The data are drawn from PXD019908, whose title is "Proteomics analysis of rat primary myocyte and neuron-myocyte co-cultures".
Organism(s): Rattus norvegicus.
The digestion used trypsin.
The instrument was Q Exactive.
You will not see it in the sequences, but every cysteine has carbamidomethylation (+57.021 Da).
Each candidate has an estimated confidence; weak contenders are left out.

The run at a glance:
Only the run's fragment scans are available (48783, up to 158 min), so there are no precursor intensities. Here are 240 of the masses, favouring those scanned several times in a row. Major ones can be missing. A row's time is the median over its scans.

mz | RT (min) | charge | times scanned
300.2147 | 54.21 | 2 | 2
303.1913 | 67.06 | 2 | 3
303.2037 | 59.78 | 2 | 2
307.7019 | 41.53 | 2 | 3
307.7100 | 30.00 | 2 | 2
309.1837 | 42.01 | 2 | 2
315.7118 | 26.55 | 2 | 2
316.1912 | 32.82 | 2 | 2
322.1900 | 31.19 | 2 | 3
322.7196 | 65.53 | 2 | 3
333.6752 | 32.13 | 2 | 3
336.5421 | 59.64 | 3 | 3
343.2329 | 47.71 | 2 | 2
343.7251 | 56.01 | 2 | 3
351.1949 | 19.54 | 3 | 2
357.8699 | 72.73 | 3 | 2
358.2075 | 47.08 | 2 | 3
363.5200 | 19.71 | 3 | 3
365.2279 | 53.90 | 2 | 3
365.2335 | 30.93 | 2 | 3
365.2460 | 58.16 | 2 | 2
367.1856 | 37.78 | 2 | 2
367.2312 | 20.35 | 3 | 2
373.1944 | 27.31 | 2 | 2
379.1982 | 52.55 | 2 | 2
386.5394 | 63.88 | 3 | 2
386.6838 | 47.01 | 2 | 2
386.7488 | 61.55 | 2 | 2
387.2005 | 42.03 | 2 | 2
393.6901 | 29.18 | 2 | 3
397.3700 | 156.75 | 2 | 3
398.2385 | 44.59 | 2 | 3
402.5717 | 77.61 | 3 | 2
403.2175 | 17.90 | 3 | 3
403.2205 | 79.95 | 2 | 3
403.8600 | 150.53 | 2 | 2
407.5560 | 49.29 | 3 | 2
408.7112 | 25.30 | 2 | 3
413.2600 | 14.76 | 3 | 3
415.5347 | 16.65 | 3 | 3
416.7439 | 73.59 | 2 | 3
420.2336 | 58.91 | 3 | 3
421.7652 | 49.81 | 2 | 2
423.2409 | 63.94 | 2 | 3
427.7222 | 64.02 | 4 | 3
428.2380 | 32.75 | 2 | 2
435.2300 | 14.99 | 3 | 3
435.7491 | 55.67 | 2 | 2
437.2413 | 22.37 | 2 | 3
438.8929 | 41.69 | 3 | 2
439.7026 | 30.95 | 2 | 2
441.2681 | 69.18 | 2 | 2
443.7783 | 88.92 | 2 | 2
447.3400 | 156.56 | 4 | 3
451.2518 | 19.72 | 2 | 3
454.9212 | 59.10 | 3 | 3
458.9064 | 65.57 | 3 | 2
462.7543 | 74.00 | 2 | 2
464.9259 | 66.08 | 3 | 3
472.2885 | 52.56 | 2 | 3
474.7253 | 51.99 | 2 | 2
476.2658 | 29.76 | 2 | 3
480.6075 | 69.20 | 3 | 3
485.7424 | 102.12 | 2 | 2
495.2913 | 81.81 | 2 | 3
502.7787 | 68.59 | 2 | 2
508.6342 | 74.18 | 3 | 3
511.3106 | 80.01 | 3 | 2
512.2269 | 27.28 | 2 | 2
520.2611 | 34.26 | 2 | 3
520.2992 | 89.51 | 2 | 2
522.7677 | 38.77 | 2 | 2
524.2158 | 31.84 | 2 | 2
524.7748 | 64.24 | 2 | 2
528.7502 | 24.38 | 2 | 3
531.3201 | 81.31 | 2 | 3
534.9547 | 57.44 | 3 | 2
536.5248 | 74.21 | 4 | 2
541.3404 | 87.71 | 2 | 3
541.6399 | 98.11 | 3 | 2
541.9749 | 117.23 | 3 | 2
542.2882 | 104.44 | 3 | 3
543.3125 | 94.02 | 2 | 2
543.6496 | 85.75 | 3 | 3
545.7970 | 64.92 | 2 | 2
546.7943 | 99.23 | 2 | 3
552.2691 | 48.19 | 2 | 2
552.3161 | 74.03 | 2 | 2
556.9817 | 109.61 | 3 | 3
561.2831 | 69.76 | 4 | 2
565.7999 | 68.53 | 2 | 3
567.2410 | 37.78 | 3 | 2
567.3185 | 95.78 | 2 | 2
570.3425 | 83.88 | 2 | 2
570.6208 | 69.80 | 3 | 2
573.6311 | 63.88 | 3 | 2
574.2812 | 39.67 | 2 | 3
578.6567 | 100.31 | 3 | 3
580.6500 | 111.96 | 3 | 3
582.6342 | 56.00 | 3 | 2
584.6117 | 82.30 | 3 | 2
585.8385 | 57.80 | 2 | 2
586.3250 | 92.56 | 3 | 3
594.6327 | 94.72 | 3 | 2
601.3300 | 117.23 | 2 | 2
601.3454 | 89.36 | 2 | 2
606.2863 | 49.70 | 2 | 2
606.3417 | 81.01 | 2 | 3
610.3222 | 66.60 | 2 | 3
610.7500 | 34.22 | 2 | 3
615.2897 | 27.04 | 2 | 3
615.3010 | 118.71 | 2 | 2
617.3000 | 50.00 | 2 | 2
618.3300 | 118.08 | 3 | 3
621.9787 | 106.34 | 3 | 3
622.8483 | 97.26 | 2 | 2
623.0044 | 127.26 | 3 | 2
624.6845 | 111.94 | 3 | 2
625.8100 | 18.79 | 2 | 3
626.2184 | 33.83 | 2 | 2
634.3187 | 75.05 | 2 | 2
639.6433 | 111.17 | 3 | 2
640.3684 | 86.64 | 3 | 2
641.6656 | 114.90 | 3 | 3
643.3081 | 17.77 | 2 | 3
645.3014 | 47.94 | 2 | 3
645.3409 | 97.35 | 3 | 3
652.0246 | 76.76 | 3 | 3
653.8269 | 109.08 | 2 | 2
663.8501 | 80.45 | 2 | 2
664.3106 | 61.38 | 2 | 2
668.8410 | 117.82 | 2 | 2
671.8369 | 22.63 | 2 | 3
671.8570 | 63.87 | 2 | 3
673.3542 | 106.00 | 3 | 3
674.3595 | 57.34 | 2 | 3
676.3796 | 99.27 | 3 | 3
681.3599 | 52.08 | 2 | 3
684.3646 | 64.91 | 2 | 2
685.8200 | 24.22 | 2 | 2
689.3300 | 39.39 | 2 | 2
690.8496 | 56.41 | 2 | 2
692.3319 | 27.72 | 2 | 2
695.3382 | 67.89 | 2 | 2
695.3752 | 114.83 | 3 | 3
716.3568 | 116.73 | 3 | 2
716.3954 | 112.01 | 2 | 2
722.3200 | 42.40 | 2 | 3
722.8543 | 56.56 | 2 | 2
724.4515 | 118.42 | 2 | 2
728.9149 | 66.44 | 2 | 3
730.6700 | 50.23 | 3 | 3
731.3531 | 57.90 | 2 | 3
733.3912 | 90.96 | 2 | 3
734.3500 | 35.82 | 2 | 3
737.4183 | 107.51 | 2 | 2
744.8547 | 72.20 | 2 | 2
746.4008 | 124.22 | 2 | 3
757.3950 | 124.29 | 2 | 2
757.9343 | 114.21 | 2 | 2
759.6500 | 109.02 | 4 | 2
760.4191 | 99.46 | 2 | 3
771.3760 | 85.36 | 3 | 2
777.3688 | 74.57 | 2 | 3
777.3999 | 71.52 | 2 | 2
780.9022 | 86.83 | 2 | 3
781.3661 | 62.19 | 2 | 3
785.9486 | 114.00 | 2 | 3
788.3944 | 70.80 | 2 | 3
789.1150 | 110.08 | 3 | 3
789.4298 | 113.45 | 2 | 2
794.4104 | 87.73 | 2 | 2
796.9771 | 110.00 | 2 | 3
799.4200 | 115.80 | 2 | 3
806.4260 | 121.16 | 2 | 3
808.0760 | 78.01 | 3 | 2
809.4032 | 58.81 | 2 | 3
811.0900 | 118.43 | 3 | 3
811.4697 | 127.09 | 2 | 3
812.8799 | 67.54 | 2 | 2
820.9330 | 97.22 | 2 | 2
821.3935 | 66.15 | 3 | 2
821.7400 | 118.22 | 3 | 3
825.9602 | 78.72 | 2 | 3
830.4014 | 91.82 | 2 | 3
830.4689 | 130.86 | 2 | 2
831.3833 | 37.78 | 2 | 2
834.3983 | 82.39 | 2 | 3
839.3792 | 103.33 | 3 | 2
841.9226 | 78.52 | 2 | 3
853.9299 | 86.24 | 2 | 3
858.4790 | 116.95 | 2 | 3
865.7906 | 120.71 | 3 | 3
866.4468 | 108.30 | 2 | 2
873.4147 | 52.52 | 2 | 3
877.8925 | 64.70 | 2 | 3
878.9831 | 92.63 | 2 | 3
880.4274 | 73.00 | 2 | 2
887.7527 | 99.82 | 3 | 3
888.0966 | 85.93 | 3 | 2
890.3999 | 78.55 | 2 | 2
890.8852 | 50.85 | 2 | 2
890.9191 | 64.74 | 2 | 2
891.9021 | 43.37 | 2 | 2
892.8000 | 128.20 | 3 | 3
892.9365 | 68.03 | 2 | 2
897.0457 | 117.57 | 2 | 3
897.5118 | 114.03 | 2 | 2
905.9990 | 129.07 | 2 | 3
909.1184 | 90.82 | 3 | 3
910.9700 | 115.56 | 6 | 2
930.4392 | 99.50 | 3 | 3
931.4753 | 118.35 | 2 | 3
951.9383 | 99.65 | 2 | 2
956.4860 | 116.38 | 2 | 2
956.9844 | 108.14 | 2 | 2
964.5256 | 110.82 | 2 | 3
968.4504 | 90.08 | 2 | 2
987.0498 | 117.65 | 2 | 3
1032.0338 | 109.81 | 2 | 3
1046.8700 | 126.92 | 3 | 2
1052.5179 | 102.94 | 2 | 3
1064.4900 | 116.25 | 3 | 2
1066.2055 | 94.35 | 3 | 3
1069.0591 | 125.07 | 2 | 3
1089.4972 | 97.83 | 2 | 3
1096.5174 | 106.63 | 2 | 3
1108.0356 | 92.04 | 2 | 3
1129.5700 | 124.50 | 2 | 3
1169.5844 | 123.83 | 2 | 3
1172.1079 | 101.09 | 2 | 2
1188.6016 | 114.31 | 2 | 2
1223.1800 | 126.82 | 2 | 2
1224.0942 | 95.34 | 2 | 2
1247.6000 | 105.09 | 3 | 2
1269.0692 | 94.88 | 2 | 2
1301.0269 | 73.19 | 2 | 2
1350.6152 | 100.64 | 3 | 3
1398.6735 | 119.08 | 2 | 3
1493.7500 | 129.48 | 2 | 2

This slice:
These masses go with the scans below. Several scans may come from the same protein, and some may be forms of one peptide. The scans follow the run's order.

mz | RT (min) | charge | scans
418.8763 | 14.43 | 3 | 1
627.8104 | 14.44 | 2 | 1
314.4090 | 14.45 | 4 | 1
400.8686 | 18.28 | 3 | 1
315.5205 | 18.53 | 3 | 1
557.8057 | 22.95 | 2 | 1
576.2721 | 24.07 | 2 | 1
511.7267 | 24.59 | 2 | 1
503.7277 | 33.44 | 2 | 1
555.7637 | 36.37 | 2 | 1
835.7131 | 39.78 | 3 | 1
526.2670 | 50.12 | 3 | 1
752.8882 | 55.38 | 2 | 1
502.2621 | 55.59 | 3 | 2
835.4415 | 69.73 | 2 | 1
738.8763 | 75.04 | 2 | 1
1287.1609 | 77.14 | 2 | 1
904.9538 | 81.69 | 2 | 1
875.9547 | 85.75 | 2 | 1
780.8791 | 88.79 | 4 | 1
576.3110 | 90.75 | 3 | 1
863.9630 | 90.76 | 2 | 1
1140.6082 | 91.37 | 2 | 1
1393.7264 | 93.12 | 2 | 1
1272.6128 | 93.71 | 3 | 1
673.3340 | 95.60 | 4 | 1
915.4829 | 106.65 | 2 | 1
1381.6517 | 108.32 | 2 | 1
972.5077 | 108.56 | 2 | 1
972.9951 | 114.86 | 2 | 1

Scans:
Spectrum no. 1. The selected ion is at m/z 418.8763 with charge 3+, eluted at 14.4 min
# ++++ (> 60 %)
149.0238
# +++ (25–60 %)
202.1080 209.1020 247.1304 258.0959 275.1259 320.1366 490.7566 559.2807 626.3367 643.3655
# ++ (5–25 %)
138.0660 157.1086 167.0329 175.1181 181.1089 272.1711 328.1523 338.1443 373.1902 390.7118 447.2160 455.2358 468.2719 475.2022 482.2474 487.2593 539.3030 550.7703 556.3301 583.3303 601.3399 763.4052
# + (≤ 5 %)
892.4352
Match: HHAEHSAGRPR - 99%
Source protein: Fibronectin (Fn1, P04937)
Fragment matches:
y9²⁺: 490.7566
b2: 275.1259
y10²⁺: 559.2807
int(HA): 209.1020
y6-NH3: 626.3367
int(HAE-H2O): 320.1366
y6: 643.3655
a2: 247.1304
int(HAE): 338.1443
int(HA-CO): 181.1089
y2: 272.1711
b4: 475.2022
y5: 556.3301
y5-NH3: 539.3030
y7²⁺: 390.7118
y1: 175.1181
y8²⁺: 455.2358
b3-H2O: 328.1523
y4-NH3: 468.2719
y10³⁺: 373.1902
y10-NH3²⁺: 550.7703
y1-H2O: 157.1086
y7-NH3: 763.4052
y9-NH3²⁺: 482.2474
b2²⁺: 138.0660
y8-NH3: 892.4352

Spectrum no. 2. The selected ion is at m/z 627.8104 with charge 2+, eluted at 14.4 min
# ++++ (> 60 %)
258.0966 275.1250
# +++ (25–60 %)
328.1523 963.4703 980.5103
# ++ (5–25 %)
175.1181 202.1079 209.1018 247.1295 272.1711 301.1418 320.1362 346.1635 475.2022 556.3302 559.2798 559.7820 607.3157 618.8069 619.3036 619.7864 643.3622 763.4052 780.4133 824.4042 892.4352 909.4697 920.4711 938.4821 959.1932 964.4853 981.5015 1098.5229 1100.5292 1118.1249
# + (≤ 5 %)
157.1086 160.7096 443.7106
The same neutral mass as scan 1, at another charge and at about the same time. The peaks in common include that scan's b2, b4, y1, y2, y5, y6 and y10²⁺.
Match: HHAEHSAGRPR - 99%
Source protein: Fibronectin (Fn1, P04937)
Fragment matches:
b2: 275.1250
y9: 980.5103
y9-NH3: 963.4703
b3-H2O: 328.1523
y7: 780.4133
b4: 475.2022
a2: 247.1295
y2: 272.1711
y6: 643.3622
y8: 909.4697
int(HA): 209.1018
precursor-NH3²⁺: 619.3036
y10²⁺: 559.2798
y8-NH3: 892.4352
b3: 346.1635
y7-NH3: 763.4052
y10-NH3: 1100.5292
precursor-H2O²⁺: 618.8069
y5: 556.3302
y1: 175.1181
y1-H2O: 157.1086

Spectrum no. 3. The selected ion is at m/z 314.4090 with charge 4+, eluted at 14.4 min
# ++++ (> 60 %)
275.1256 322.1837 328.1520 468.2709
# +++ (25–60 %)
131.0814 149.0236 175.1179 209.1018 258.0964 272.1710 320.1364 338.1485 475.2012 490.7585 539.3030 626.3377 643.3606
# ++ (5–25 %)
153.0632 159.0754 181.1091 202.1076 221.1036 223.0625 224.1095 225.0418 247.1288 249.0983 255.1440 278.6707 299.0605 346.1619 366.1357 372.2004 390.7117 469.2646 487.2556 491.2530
The same neutral mass as scan 1, in a different charge state and at about the same time. The peaks in common include that scan's b2, b4, y1, y2, y6, y7²⁺ and y9²⁺.
Match: HHAEHSAGRPR - 99%
Source protein: Fibronectin (Fn1, P04937)
Fragment matches:
b2: 275.1256
y6²⁺: 322.1837
b3-H2O: 328.1520
y4-NH3: 468.2709
y2: 272.1710
b4: 475.2012
int(HA): 209.1018
y6-NH3: 626.3377
y1: 175.1179
y9²⁺: 490.7585
y6: 643.3606
y5-NH3: 539.3030
int(HA-CO): 181.1091
y5²⁺: 278.6707
y7²⁺: 390.7117
b3: 346.1619
a2: 247.1288
y2-NH3: 255.1440
b4³⁺: 159.0754
int(SAGR): 372.2004

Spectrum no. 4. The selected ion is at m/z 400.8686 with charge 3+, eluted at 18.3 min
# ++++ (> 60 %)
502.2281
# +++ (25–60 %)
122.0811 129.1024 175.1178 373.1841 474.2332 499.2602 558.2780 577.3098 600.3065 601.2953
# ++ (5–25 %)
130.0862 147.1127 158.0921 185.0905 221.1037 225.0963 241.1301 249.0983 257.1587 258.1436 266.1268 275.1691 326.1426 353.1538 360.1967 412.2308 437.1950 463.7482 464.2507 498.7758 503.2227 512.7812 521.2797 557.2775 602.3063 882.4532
Match: TRDEVTSHQK - 99%
Source protein: Restin (Reed-Steinberg cell-expressed intermediate filament-associated protein), isoform CRA_b (Rsn, A6J139)
Fragment matches:
b4: 502.2281
y1-H2O: 129.1024
y5: 600.3065
y4: 499.2602
a4: 474.2332
b5: 601.2953
b3: 373.1841
y3: 412.2308
y2-H2O: 257.1587
b2-NH3: 241.1301
y2-NH3: 258.1436
y1: 147.1127
y1-NH3: 130.0862
y2: 275.1691

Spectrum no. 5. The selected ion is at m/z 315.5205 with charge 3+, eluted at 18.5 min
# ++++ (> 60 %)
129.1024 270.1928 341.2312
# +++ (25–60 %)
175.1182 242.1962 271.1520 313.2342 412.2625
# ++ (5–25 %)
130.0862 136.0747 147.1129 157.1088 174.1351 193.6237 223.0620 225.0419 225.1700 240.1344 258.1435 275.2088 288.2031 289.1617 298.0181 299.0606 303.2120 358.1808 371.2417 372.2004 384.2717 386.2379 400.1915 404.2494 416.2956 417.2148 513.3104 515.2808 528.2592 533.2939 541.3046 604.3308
Match: RIAAEEKK - 99%
Source protein: ATP synthase F(0) complex subunit e, mitochondrial (Atp5me, P29419)
Fragment matches:
y1-H2O: 129.1024
b3: 341.2312
b2: 270.1928
b4: 412.2625
a3: 313.2342
a2: 242.1962
a4: 384.2717
y1: 147.1129
y1-NH3: 130.0862
y4-H2O: 515.2808
y2: 275.2088
y3-H2O: 386.2379
y4: 533.2939
y3-H2O²⁺: 193.6237
b5: 541.3046
y5: 604.3308
y4-H2O²⁺: 258.1435
y3: 404.2494

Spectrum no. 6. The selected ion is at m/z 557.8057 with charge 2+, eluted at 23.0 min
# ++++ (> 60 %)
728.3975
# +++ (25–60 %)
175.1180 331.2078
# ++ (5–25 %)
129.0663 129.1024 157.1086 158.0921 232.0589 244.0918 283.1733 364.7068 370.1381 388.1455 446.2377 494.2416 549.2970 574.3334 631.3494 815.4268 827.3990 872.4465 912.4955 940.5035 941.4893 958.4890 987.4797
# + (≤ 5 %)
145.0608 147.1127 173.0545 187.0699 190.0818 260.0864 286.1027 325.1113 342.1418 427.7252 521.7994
Match: RQQQQSALR - 70%; or another sequence or form - 30%
Source protein: Myosin heavy chain 14 (Myh14, A0A8I6A9A3), if the peptide is right
Fragment matches:
y1: 175.1180
precursor-NH3²⁺: 549.2970
b7: 827.3990
y8: 958.4890
y5: 574.3334
y8-NH3: 941.4893
y1-NH3: 158.0921
y1-H2O: 157.1086
b8: 940.5035
a8: 912.4955
Further peaks fit a co-eluting peptide: GADGSPGKDGVR, charge 2, m/z 558.27; its peaks: b2 129.0663, b3 244.0918, y3 331.2078, b5 388.1455, y6 631.3494, y7 728.3975, y8 815.4268, y10 987.4797

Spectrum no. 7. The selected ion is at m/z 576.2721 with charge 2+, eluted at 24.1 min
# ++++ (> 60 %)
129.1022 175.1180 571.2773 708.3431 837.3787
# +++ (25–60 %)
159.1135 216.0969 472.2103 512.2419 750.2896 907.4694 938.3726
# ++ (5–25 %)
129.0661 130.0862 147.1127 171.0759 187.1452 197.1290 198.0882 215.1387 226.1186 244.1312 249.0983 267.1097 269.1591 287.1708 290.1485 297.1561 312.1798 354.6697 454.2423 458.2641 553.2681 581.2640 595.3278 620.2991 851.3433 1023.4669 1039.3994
Match: GASVEHVCHR - 99%
Source protein: Developmentally-regulated GTP-binding protein 2 (Drg2, A6HF46)
Fragment matches:
y1: 175.1180
y6: 837.3787
y4: 571.2773
y5: 708.3431
y3: 472.2103
b3: 216.0969
y8²⁺: 512.2419
y8: 1023.4669
y2: 312.1798
int(EH): 267.1097
b6: 581.2640
b2: 129.0661
y5²⁺: 354.6697
b3-H2O: 198.0882
b4-H2O: 297.1561
y4-H2O: 553.2681
int(EH-H2O): 249.0983

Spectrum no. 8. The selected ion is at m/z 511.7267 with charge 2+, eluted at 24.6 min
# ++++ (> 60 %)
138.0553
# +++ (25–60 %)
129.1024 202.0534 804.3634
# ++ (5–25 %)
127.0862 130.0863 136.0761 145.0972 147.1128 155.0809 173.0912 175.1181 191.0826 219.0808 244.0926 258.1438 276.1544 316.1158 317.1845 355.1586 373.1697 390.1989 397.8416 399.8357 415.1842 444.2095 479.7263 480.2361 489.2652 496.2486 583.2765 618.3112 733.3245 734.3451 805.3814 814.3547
Match: AM[Oxidation]ADEVNEK - 99%
Source protein: Caveolin-1 (Cav1, P41350)
Fragment matches:
y7: 804.3634
y1-H2O: 129.1024
b2: 219.0808
y3: 390.1989
y1: 147.1128
b2-CH4SO: 155.0809
y6: 733.3245
y5: 618.3112
y3-NH3: 373.1697
y4: 489.2652
y1-NH3: 130.0863
int(ADE): 316.1158
precursor-CH4SO²⁺: 479.7263
y2-H2O: 258.1438
y2: 276.1544
int(ADEV): 415.1842
a2: 191.0826

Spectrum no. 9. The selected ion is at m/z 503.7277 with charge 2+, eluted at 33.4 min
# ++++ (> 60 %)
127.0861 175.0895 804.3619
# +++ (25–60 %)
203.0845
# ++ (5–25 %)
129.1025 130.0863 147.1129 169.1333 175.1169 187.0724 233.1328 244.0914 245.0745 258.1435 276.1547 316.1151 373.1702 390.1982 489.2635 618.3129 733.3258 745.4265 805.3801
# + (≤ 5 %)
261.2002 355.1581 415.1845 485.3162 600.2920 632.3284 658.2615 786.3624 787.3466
Against scan 8, the neutral mass is about 16.00 Da lighter. Recurring here: scan 8's y1, y2, y3, y4, y5, y6 and y7. Shifted by that mass: scan 8's b2 to 203.0845.
Match: AMADEVNEK - 99%
Source protein: Caveolin-1 (Cav1, P41350)
Fragment matches:
a2: 175.0895
y7: 804.3619
b2: 203.0845
y3: 390.1982
y6: 733.3258
y1-H2O: 129.1025
int(ADE): 316.1151
y4: 489.2635
y5: 618.3129
y3-NH3: 373.1702
y1: 147.1129
int(DE): 245.0745
y1-NH3: 130.0863
y2: 276.1547
y2-H2O: 258.1435
int(AD): 187.0724
int(NE): 244.0914
y5-H2O: 600.2920
int(ADEV): 415.1845
y7-NH3: 787.3466
y7-H2O: 786.3624

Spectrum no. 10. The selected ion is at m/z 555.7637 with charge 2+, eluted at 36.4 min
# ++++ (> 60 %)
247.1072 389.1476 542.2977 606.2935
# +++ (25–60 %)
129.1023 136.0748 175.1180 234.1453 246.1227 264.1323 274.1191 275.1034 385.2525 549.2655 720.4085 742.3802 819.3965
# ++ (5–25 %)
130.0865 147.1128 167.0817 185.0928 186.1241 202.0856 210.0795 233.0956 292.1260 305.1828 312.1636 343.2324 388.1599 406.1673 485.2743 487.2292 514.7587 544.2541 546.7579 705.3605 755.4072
Match: QYNVGPM[Oxidation]ASK - 99%
Source protein: Fibronectin (Fn1, P04937)
Fragment matches:
y6: 606.2935
b3-NH3: 389.1476
y1-H2O: 129.1023
a2: 264.1323
Y immonium: 136.0748
b2-NH3: 275.1034
y5: 549.2655
y8: 819.3965
y2: 234.1453
b2-H2O: 274.1191
y1: 147.1128
y8-CH4SO: 755.4072
y7: 705.3605
b3-H2O: 388.1599
y5-CH4SO: 485.2743
y3: 305.1828
y1-NH3: 130.0865
precursor-H2O²⁺: 546.7579
b5-H2O: 544.2541
b4-H2O: 487.2292
b2: 292.1260
b3: 406.1673

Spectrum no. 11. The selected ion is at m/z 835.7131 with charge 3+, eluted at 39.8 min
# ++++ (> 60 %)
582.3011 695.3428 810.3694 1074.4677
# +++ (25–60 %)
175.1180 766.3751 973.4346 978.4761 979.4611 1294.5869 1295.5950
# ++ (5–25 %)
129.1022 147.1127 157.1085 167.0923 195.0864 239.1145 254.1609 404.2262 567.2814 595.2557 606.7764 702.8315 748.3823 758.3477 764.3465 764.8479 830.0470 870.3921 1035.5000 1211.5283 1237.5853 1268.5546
Match: RPGAAEPSPDGTTGHTYN[Deamidated]QYTQR - 98%
Source protein: Fibronectin (Fn1, P04937)
Fragment matches:
y5: 695.3428
y6: 810.3694
y8: 1074.4677
b6: 582.3011
y7: 973.4346
b8: 766.3751
b10: 978.4761
y1: 175.1180
b14+i: 1295.5950
b14: 1294.5869
y4: 567.2814
precursor-NH3³⁺: 830.0470
y3: 404.2262
b8-H2O: 748.3823
y10: 1268.5546
int(GH): 195.0864
y9: 1211.5283
y13²⁺+i: 764.8479
y13²⁺: 764.3465
int(GH-CO): 167.0923
b13: 1237.5853
y1-H2O: 157.1085
b11: 1035.5000
b2: 254.1609
y15²⁺: 870.3921
b16-NH3²⁺: 758.3477
int(HT): 239.1145

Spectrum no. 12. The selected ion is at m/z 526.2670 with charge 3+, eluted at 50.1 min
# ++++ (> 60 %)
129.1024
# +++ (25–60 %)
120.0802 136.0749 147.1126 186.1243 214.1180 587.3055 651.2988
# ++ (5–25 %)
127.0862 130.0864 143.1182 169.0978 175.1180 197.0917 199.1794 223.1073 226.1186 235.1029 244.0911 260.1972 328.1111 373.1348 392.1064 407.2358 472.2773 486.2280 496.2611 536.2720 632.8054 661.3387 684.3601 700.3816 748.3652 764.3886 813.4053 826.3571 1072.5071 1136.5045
Match: VNVKNEEIDEM[Oxidation]IK - 99%
Source protein: Myosin regulatory light chain 2, ventricular/cardiac muscle isoform (Myl2, P08733)
Fragment matches:
y1-H2O: 129.1024
y5: 651.2988
b2: 214.1180
y5-CH4SO: 587.3055
y1: 147.1126
a2: 186.1243
y6: 764.3886
y4: 536.2720
y1-NH3: 130.0864
y6-CH4SO: 700.3816
y9-CH4SO: 1072.5071
b2-NH3: 197.0917
y2: 260.1972
b7: 813.4053
y9: 1136.5045
y3: 407.2358
y4-CH4SO: 472.2773
int(NEE): 373.1348
b6: 684.3601
y10²⁺: 632.8054

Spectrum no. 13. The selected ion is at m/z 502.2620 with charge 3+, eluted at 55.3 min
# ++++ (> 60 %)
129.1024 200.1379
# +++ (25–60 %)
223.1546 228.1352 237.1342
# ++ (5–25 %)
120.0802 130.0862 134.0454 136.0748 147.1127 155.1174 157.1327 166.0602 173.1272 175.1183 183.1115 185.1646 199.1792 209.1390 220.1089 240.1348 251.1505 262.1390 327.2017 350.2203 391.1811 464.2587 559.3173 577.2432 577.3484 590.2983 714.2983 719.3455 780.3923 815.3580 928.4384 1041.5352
Match: NLVHIITHGEEKD - 99%
Source protein: Myosin regulatory light chain 2, ventricular/cardiac muscle isoform (Myl2, P08733)
Fragment matches:
a2: 200.1379
int(VH): 237.1342
b2: 228.1352
int(HI-CO): 223.1546
int(HI): 251.1505
y8: 928.4384
y5: 577.2432
y2: 262.1390
int(LVH): 350.2203
y9: 1041.5352
y6: 714.2983
y7: 815.3580
b4: 464.2587
y1: 134.0454
b3: 327.2017
y3: 391.1811
int(VH-CO): 209.1390
b5: 577.3484

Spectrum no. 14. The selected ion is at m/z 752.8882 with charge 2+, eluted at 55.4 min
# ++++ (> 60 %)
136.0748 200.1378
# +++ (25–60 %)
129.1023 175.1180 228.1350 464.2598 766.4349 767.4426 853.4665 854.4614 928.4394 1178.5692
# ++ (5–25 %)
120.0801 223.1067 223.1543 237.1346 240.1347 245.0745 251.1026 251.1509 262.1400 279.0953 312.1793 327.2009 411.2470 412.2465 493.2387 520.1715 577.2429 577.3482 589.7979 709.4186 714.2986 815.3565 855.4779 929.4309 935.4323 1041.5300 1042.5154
The same neutral mass as scan 13, in a different charge state and at about the same time. The peaks in common include scan 13's b4, b5, y2, y5, y6, y7, y8 and y9.
Match: NLVHIITHGEEKD - 99%
Source protein: Myosin regulatory light chain 2, ventricular/cardiac muscle isoform (Myl2, P08733)
Fragment matches:
a2: 200.1378
b2: 228.1350
y10: 1178.5692
b4: 464.2598
y8: 928.4394
y9: 1041.5300
b3: 327.2009
y6: 714.2986
y2: 262.1400
y7: 815.3565
b5: 577.3482
y10²⁺: 589.7979
y5: 577.2429

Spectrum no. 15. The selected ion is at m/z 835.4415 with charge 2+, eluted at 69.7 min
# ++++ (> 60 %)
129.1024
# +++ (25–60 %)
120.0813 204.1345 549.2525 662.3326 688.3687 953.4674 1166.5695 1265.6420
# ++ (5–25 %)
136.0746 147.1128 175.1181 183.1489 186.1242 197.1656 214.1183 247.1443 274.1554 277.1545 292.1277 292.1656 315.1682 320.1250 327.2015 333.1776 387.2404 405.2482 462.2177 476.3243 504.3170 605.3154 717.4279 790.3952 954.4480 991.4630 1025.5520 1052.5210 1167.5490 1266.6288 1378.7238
Match: KYIVNVYQISEEGK - 99%
Source protein: Fibronectin (Fn1, P04937)
Fragment matches:
y1-H2O: 129.1024
y5: 549.2525
y8: 953.4674
y10: 1166.5695
y2: 204.1345
y11: 1265.6420
y6: 662.3326
b4: 504.3170
y12: 1378.7238
Y immonium: 136.0746
b2: 292.1656
y3-H2O: 315.1682
b3: 405.2482
b3-H2O: 387.2404
y3: 333.1776
b6: 717.4279
y9: 1052.5210
y7: 790.3952
int(VN): 214.1183
int(YI): 277.1545
int(YQ): 292.1277
y2-H2O: 186.1242
y1: 147.1128
y4: 462.2177
a4: 476.3243
b2-H2O: 274.1554
int(IVN): 327.2015

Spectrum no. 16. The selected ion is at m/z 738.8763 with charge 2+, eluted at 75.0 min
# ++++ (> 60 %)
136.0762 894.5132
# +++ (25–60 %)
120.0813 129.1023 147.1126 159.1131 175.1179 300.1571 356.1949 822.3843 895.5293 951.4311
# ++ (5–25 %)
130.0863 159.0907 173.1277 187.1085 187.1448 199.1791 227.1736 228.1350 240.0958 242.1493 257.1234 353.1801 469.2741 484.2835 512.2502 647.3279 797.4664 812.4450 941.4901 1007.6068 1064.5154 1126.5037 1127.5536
Match: ADLLLEPYSHYR - 90%
Source protein: Myosin heavy chain 14 (Myh14, A0A8I6A9A3)
Fragment matches:
Y immonium: 136.0762
y6: 822.3843
y1: 175.1179
b3: 300.1571
y7: 951.4311
y8: 1064.5154

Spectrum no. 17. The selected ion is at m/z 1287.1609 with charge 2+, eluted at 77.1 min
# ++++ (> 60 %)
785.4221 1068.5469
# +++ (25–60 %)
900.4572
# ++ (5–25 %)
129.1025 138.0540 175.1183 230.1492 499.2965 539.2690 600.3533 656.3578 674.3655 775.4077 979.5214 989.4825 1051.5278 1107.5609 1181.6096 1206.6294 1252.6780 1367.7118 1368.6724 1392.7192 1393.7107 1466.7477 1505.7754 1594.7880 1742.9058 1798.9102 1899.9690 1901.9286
Match: TKTETITGFQVDAIPAN[Deamidated]GQTPVQR - 99%
Source protein: Fibronectin (Fn1, P04937)
Fragment matches:
y10: 1068.5469
y7: 785.4221
y8: 900.4572
b14: 1505.7754
y4: 499.2965
y12: 1252.6780
y18: 1899.9690
y13: 1367.7118
y1: 175.1183
y17: 1798.9102
y14: 1466.7477
b6: 674.3655
b6-H2O: 656.3578
b2: 230.1492
b9: 979.5214
y11: 1181.6096
y15: 1594.7880
b10: 1107.5609
b13+i: 1393.7107
b13: 1392.7192
b7: 775.4077
y10-NH3: 1051.5278
b11: 1206.6294
y5: 600.3533

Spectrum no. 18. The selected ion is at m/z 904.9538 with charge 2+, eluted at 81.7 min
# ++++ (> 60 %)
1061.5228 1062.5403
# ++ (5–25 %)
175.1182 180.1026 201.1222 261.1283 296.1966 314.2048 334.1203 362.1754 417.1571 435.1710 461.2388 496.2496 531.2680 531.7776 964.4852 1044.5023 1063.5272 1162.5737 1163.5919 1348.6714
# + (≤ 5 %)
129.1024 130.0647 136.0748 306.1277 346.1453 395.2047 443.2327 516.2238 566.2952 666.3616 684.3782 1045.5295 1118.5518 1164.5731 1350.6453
Match: VTIM[Oxidation]WTPPNSAVTGYR - 99%
Source protein: Fibronectin (Fn1, P04937)
Fragment matches:
y10: 1061.5228
y11: 1162.5737
y12: 1348.6714
int(M[Oxidation]W): 334.1203
b3-H2O: 296.1966
y10²⁺: 531.2680
b4: 461.2388
y9: 964.4852
int(TIM[Oxidation]): 362.1754
y10-NH3: 1044.5023
int(M[Oxidation]WT): 435.1710
y1: 175.1182
b2: 201.1222
int(M[Oxidation]WT-H2O): 417.1571
b3: 314.2048
y4: 496.2496
int(M[Oxidation]W-CO): 306.1277
y6: 666.3616
Y immonium: 136.0748
b4-H2O: 443.2327
y3: 395.2047

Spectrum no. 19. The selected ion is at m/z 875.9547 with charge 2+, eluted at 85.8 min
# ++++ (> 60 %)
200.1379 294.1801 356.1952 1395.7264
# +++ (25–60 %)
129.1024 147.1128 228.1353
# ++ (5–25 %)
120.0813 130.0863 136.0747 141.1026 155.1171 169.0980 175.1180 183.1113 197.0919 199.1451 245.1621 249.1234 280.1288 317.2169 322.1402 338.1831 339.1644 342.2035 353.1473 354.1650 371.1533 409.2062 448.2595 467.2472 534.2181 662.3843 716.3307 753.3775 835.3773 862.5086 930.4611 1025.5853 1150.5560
Match: NLQPGSEYTVTLMAVK - 99%
Source protein: Fibronectin (Fn1, P04937)
Fragment matches:
a2: 200.1379
y13: 1395.7264
b3: 356.1952
b2: 228.1353
y1-H2O: 129.1024
y1: 147.1128
Y immonium: 136.0747
y6: 662.3843
b3-NH3: 339.1644
y8: 862.5086
y9: 1025.5853
y14-H2O²⁺: 753.3775
y1-NH3: 130.0863
b3-H2O: 338.1831
y3: 317.2169
y4: 448.2595
int(PGSEY): 534.2181

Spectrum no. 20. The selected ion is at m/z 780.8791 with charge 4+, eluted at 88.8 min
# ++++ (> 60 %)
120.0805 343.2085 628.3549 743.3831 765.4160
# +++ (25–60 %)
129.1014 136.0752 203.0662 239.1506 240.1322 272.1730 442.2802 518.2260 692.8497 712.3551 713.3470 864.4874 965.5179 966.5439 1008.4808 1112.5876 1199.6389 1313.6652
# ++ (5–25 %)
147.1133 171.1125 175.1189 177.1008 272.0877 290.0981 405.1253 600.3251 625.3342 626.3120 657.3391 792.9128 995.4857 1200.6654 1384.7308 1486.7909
Match: QKTGLDSPTGFDSSDVTANSFTVHWVAPR - 99%
Source protein: Fibronectin (Fn1, P04937)
Fragment matches:
y6: 765.4160
b2-H2O²⁺: 120.0805
y5: 628.3549
y3: 343.2085
y13²⁺: 743.3831
y2: 272.1730
y8: 965.5179
y4: 442.2802
y7: 864.4874
b2-NH3: 240.1322
y12²⁺: 692.8497
y11: 1313.6652
y10: 1199.6389
int(DS): 203.0662
b2-H2O: 239.1506
y9: 1112.5876
int(PTGFD): 518.2260
b7-H2O: 712.3551
b7-NH3: 713.3470
y10²⁺: 600.3251
y11²⁺: 657.3391
y12: 1384.7308
b6-NH3: 626.3120
y1: 175.1189
int(DSS-H2O): 272.0877
int(DSSD): 405.1253
int(GL): 171.1125
y14²⁺: 792.9128
b6-H2O: 625.3342
int(DSS): 290.0981

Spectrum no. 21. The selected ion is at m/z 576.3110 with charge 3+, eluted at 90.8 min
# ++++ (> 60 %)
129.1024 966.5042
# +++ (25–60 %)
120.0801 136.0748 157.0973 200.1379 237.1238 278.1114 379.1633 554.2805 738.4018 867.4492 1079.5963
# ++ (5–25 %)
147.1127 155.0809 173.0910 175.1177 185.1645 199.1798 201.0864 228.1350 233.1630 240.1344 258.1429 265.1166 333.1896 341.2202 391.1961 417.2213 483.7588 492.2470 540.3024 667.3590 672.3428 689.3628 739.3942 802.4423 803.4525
Match: GVTYNIIVEALHNQR - 99%
Source protein: Fibronectin (Fn1, P04937)
Fragment matches:
a2: 129.1024
y8: 966.5042
y7: 867.4492
int(TY-CO): 237.1238
y9: 1079.5963
y4: 554.2805
Y immonium: 136.0748
int(NI-CO): 200.1379
y6: 738.4018
b2: 157.0973
int(TYN): 379.1633
int(YN): 278.1114
int(NI): 228.1350
y5: 667.3590
int(TY): 265.1166
y3: 417.2213
int(EA-CO): 173.0910
b3: 258.1429
int(EA): 201.0864
b3-H2O: 240.1344
int(TYNI): 492.2470
int(NII): 341.2202
int(YNI): 391.1961
y1: 175.1177
y8²⁺: 483.7588
y9²⁺: 540.3024

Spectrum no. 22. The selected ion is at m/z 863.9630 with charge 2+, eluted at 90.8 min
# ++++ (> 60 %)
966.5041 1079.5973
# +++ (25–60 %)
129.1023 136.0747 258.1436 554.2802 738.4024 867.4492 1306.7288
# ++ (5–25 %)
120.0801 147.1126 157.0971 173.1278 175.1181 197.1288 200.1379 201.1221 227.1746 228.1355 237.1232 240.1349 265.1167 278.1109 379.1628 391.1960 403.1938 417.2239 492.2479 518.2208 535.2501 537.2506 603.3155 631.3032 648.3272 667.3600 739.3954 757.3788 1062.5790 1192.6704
The same neutral mass as scan 21, at another charge and at about the same time. Recurring here: that scan's y1, y3, y4, y5, y6, y7, y8 and y9.
Match: GVTYNIIVEALHNQR - 99%
Source protein: Fibronectin (Fn1, P04937)
Fragment matches:
y9: 1079.5973
y8: 966.5041
y7: 867.4492
Y immonium: 136.0747
y6: 738.4024
b3: 258.1436
y4: 554.2802
a2: 129.1023
y11: 1306.7288
y10: 1192.6704
int(TYN): 379.1628
y5: 667.3600
b3-H2O: 240.1349
y1: 175.1181
int(YN): 278.1109
b5-NH3: 518.2208
int(TY-CO): 237.1232
y3: 417.2239
b6-NH3: 631.3032
b6: 648.3272
b2: 157.0971
int(TY): 265.1167
int(NI): 228.1355
int(VT): 201.1221
b4-H2O: 403.1938
int(YNI): 391.1960
int(TYNI): 492.2479
int(NI-CO): 200.1379
y9-NH3: 1062.5790
b5: 535.2501
int(VT-CO): 173.1278
int(II): 227.1746
y4-NH3: 537.2506

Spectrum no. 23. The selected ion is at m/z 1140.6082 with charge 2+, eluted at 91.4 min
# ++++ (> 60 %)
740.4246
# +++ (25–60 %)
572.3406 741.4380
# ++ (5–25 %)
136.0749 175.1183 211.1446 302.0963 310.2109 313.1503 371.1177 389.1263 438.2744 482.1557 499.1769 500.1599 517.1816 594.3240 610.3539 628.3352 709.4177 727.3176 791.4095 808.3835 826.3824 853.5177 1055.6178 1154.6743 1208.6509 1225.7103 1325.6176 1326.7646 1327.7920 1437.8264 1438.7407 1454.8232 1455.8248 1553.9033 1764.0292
Match: N[Deamidated]GESQPLVQTAVTTIPAPTNLK - 98%
Source protein: a variant or close relative of Fibronectin (Fn1, P04937)
Fragment matches:
y7: 740.4246
y5: 572.3406
y10: 1055.6178
y14+i: 1455.8248
y14: 1454.8232
int(PL): 211.1446
b8: 826.3824
b3: 302.0963
y17: 1764.0292
y11: 1154.6743
y13: 1326.7646
y8: 853.5177
int(PAPTNL): 594.3240
b5-H2O: 499.1769
b5: 517.1816
y12: 1225.7103
int(PLV): 310.2109
b5-NH3: 500.1599
b7: 727.3176
int(PLVQTA): 610.3539
int(SQP): 313.1503
y15: 1553.9033
b8-H2O: 808.3835
b4: 389.1263
b4-H2O: 371.1177

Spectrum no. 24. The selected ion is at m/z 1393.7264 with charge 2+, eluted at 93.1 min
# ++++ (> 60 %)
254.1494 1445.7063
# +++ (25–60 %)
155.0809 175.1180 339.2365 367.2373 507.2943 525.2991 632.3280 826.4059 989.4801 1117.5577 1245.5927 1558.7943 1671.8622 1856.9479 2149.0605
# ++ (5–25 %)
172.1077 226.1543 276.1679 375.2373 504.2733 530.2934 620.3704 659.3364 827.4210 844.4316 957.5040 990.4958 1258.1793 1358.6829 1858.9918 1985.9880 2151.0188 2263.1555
Match: GLTPGVIYEGQLISIQQYGHQEVTR - 99%
Source protein: Fibronectin (Fn1, P04937)
Fragment matches:
y12: 1445.7063
b3-H2O: 254.1494
y10: 1245.5927
y16: 1856.9479
y7: 826.4059
y13: 1558.7943
y18: 2149.0605
y8: 989.4801
y14: 1671.8622
int(PG): 155.0809
b6-H2O: 507.2943
b6: 525.2991
y5: 632.3280
y1: 175.1180
y9: 1117.5577
y17: 1985.9880
y11: 1358.6829
int(PGVIYE): 659.3364
y4: 504.2733
y2: 276.1679
y3: 375.2373
b7-H2O: 620.3704
int(PGVIY): 530.2934

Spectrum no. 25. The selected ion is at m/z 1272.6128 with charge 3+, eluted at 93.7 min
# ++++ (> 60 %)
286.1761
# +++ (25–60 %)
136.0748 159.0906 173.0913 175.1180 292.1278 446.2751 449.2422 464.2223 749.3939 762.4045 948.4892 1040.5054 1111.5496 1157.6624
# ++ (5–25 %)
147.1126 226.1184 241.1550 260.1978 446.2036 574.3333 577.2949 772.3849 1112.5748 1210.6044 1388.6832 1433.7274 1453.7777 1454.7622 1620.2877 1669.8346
Match: TAIYQPQTHPQPAPYGHCVTDSGVVYSVGMQWLK - 90%
Source protein: Fibronectin (Fn1, P04937)
Fragment matches:
b3: 286.1761
b2: 173.0913
y6: 762.4045
Y immonium: 136.0748
y3: 446.2751
b4: 449.2422
int(YQ): 292.1278
y8: 948.4892
int(PQTH): 464.2223
W immonium: 159.0906
y9: 1111.5496
b9: 1040.5054
y13: 1453.7777
y1: 147.1126
y2: 260.1978
int(QP): 226.1184
y29²⁺: 1620.2877
y4: 574.3333
y15: 1669.8346
b5: 577.2949
b13: 1433.7274
y25²⁺: 1388.6832

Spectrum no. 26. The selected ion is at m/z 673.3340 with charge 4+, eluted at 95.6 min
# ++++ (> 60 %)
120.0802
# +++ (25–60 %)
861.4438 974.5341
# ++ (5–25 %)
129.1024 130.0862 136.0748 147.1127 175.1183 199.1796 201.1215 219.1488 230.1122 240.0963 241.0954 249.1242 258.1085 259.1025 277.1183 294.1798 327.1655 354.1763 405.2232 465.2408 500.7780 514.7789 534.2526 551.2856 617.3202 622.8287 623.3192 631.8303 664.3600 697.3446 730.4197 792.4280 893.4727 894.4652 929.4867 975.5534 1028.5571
Match: KRLEGGSSNVFSMFEQTQIQEFK - 90%
Source protein: Myosin regulatory light chain 2, ventricular/cardiac muscle isoform (Myl2, P08733)
Fragment matches:
F immonium: 120.0802
y2: 294.1798
y1-H2O: 129.1024
y7: 893.4727
y1: 147.1127
y5: 664.3600
b10²⁺: 514.7789
y4: 551.2856
y1-NH3: 130.0862
int(FE): 277.1183
y6: 792.4280
y4-NH3: 534.2526
b12²⁺: 631.8303
b9: 929.4867
b12-H2O²⁺: 622.8287
int(QT): 230.1122
int(EQ-H2O): 240.0963
b9²⁺: 465.2408
int(EQ): 258.1085
b12-NH3²⁺: 623.3192
b10: 1028.5571
int(FE-CO): 249.1242
b13²⁺: 697.3446

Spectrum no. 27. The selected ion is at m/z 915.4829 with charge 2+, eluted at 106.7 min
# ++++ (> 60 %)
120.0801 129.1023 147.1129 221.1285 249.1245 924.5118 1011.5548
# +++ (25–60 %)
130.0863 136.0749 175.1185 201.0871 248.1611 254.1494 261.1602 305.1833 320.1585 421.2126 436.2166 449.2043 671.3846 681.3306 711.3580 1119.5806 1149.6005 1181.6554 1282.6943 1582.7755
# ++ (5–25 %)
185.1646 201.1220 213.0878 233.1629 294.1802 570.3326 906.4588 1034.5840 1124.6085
Match: TFAEVTGLSPGVTYLFK - 99%
Source protein: Fibronectin (Fn1, P04937)
Fragment matches:
F immonium: 120.0801
y8: 924.5118
y1-H2O: 129.1023
y1: 147.1129
a2: 221.1285
b2: 249.1245
y9: 1011.5548
int(AE): 201.0871
Y immonium: 136.0749
b3: 320.1585
b4: 449.2043
y12: 1282.6943
y11: 1181.6554
y1-NH3: 130.0863
int(LF): 261.1602
y5: 671.3846
int(PGV): 254.1494
int(VT): 201.1220
y2: 294.1802
b9: 906.4588
y4: 570.3326
int(LF-CO): 233.1629

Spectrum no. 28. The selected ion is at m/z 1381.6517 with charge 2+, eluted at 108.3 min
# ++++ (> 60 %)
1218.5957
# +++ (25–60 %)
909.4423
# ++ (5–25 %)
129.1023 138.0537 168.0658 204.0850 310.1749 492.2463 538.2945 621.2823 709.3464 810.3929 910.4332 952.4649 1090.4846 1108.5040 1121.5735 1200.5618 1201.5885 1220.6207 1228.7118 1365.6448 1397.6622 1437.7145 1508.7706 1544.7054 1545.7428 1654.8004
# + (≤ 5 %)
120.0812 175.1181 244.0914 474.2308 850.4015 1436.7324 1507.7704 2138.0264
Match: FSKEEIDQMFAAFPPDVTGNLDYK - 99%
Source protein: Myosin regulatory light chain 2, ventricular/cardiac muscle isoform (Myl2, P08733)
Fragment matches:
y11: 1218.5957
y1-H2O: 129.1023
y12: 1365.6448
y2: 310.1749
y7: 810.3929
b13: 1544.7054
b5: 621.2823
y11-NH3: 1201.5885
b12: 1397.6622
b4: 492.2463
y6: 709.3464
b9-H2O: 1090.4846
y4: 538.2945
y14+i: 1508.7706
y15: 1654.8004
b9: 1108.5040
y21²⁺: 1200.5618
y14: 1507.7704
b4-H2O: 474.2308
F immonium: 120.0812
y13: 1436.7324
int(DQ): 244.0914

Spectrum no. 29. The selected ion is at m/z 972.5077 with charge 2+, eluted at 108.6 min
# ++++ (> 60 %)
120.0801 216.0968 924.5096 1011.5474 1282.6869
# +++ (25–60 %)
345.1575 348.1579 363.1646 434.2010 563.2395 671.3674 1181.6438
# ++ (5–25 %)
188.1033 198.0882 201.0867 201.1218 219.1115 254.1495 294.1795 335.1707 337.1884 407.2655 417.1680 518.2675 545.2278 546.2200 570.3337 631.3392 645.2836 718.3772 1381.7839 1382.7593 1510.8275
Relative to scan 27, the neutral mass is about 114.05 Da heavier. The peaks in common include scan 27's y2, y4, y8, y9, y11 and y12. Shifted by that mass: that scan's b2 to 363.1646 (b3 here), b3 to 434.2010 (b4 here).
Match: NTFAEVTGLSPGVTYLFK - 99%
Source protein: Fibronectin (Fn1, P04937)
Fragment matches:
y8: 924.5096
F immonium: 120.0801
y9: 1011.5474
b2: 216.0968
y12: 1282.6869
b3: 363.1646
y11: 1181.6438
b4: 434.2010
y5: 671.3674
b3-H2O: 345.1575
b5: 563.2395
y4: 570.3337
y2: 294.1795
a2: 188.1033
b2-H2O: 198.0882
int(FA): 219.1115
y13: 1381.7839
int(PGVTYL): 631.3392
y14: 1510.8275
int(VT): 201.1218
y3: 407.2655
int(AE): 201.0867
b5-H2O: 545.2278
b5-NH3: 546.2200
b6-NH3: 645.2836
int(PGV): 254.1495
a3: 335.1707
b4-NH3: 417.1680

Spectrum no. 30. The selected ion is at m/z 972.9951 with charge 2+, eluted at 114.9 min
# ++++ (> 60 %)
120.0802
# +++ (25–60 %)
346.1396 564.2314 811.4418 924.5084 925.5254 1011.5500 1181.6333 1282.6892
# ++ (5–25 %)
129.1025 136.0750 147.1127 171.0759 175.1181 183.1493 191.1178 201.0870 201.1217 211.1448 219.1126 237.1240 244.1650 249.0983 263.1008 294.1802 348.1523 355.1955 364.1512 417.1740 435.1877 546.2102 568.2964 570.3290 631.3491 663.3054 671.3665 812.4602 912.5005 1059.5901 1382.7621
Compared with scan 29, the neutral mass is about 0.97 Da heavier. Recurring here: that scan's y2, y4, y5, y8, y9, y11 and y12.
Match: N[Deamidated]TFAEVTGLSPGVTYLFK - 98%
Source protein: Fibronectin (Fn1, P04937)
Fragment matches:
F immonium: 120.0802
y8: 924.5084
y9: 1011.5500
y12: 1282.6892
b3-H2O: 346.1396
y11: 1181.6333
b5: 564.2314
y5: 671.3665
int(FA): 219.1126
y1-H2O: 129.1025
int(FAE): 348.1523
int(GLSP): 355.1955
y4: 570.3290
Y immonium: 136.0750
int(VT): 201.1217
b4: 435.1877
int(AE): 201.0870
y1: 147.1127
b3: 364.1512
b5-H2O: 546.2102
y2: 294.1802
b6: 663.3054
b4-H2O: 417.1740
int(PGVTYL): 631.3491
int(FA-CO): 191.1178

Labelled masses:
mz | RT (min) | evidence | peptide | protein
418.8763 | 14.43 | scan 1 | HHAEHSAGRPR | Fn1
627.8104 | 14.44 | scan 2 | HHAEHSAGRPR | Fn1
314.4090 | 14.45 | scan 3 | HHAEHSAGRPR | Fn1
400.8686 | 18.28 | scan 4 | TRDEVTSHQK | Rsn
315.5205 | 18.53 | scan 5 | RIAAEEKK | Atp5me
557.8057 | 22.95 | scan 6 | RQQQQSALR (uncertain) | Myh14, if the peptide is right
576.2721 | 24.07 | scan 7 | GASVEHVCHR | Drg2
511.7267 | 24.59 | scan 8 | AM[Oxidation]ADEVNEK | Cav1
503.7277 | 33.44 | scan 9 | AMADEVNEK | Cav1
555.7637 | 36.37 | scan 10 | QYNVGPM[Oxidation]ASK | Fn1
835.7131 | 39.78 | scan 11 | RPGAAEPSPDGTTGHTYN[Deamidated]QYTQR | Fn1
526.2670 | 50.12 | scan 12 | VNVKNEEIDEM[Oxidation]IK | Myl2
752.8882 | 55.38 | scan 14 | NLVHIITHGEEKD | Myl2
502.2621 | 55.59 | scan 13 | NLVHIITHGEEKD | Myl2
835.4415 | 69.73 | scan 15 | KYIVNVYQISEEGK | Fn1
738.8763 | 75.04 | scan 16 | ADLLLEPYSHYR | Myh14
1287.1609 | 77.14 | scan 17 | TKTETITGFQVDAIPAN[Deamidated]GQTPVQR | Fn1
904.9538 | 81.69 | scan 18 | VTIM[Oxidation]WTPPNSAVTGYR | Fn1
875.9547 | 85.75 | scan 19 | NLQPGSEYTVTLMAVK | Fn1
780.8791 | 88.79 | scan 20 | QKTGLDSPTGFDSSDVTANSFTVHWVAPR | Fn1
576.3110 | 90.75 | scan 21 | GVTYNIIVEALHNQR | Fn1
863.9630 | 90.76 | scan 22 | GVTYNIIVEALHNQR | Fn1
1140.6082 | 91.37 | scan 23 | N[Deamidated]GESQPLVQTAVTTIPAPTNLK | a variant or close relative of Fn1
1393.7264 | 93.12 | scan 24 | GLTPGVIYEGQLISIQQYGHQEVTR | Fn1
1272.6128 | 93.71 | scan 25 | TAIYQPQTHPQPAPYGHCVTDSGVVYSVGMQWLK | Fn1
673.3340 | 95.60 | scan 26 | KRLEGGSSNVFSMFEQTQIQEFK | Myl2
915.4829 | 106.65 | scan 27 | TFAEVTGLSPGVTYLFK | Fn1
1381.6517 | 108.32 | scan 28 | FSKEEIDQMFAAFPPDVTGNLDYK | Myl2
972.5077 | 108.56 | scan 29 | NTFAEVTGLSPGVTYLFK | Fn1
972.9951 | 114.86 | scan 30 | N[Deamidated]TFAEVTGLSPGVTYLFK | Fn1

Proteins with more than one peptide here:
- Scans 1, 2, 3, 10, 11, 15, 17, 18, 19, 20, 21, 22, 23, 24, 25, 27, 29 and 30: 14 peptides of Fibronectin (Fn1, P04937) or of its close relatives.
- Scans 12, 13, 14, 26 and 28: 4 peptides of Myosin regulatory light chain 2, ventricular/cardiac muscle isoform (Myl2, P08733). These scans cover residues 8-30, 59-71 and 130-166 of its 166 residues.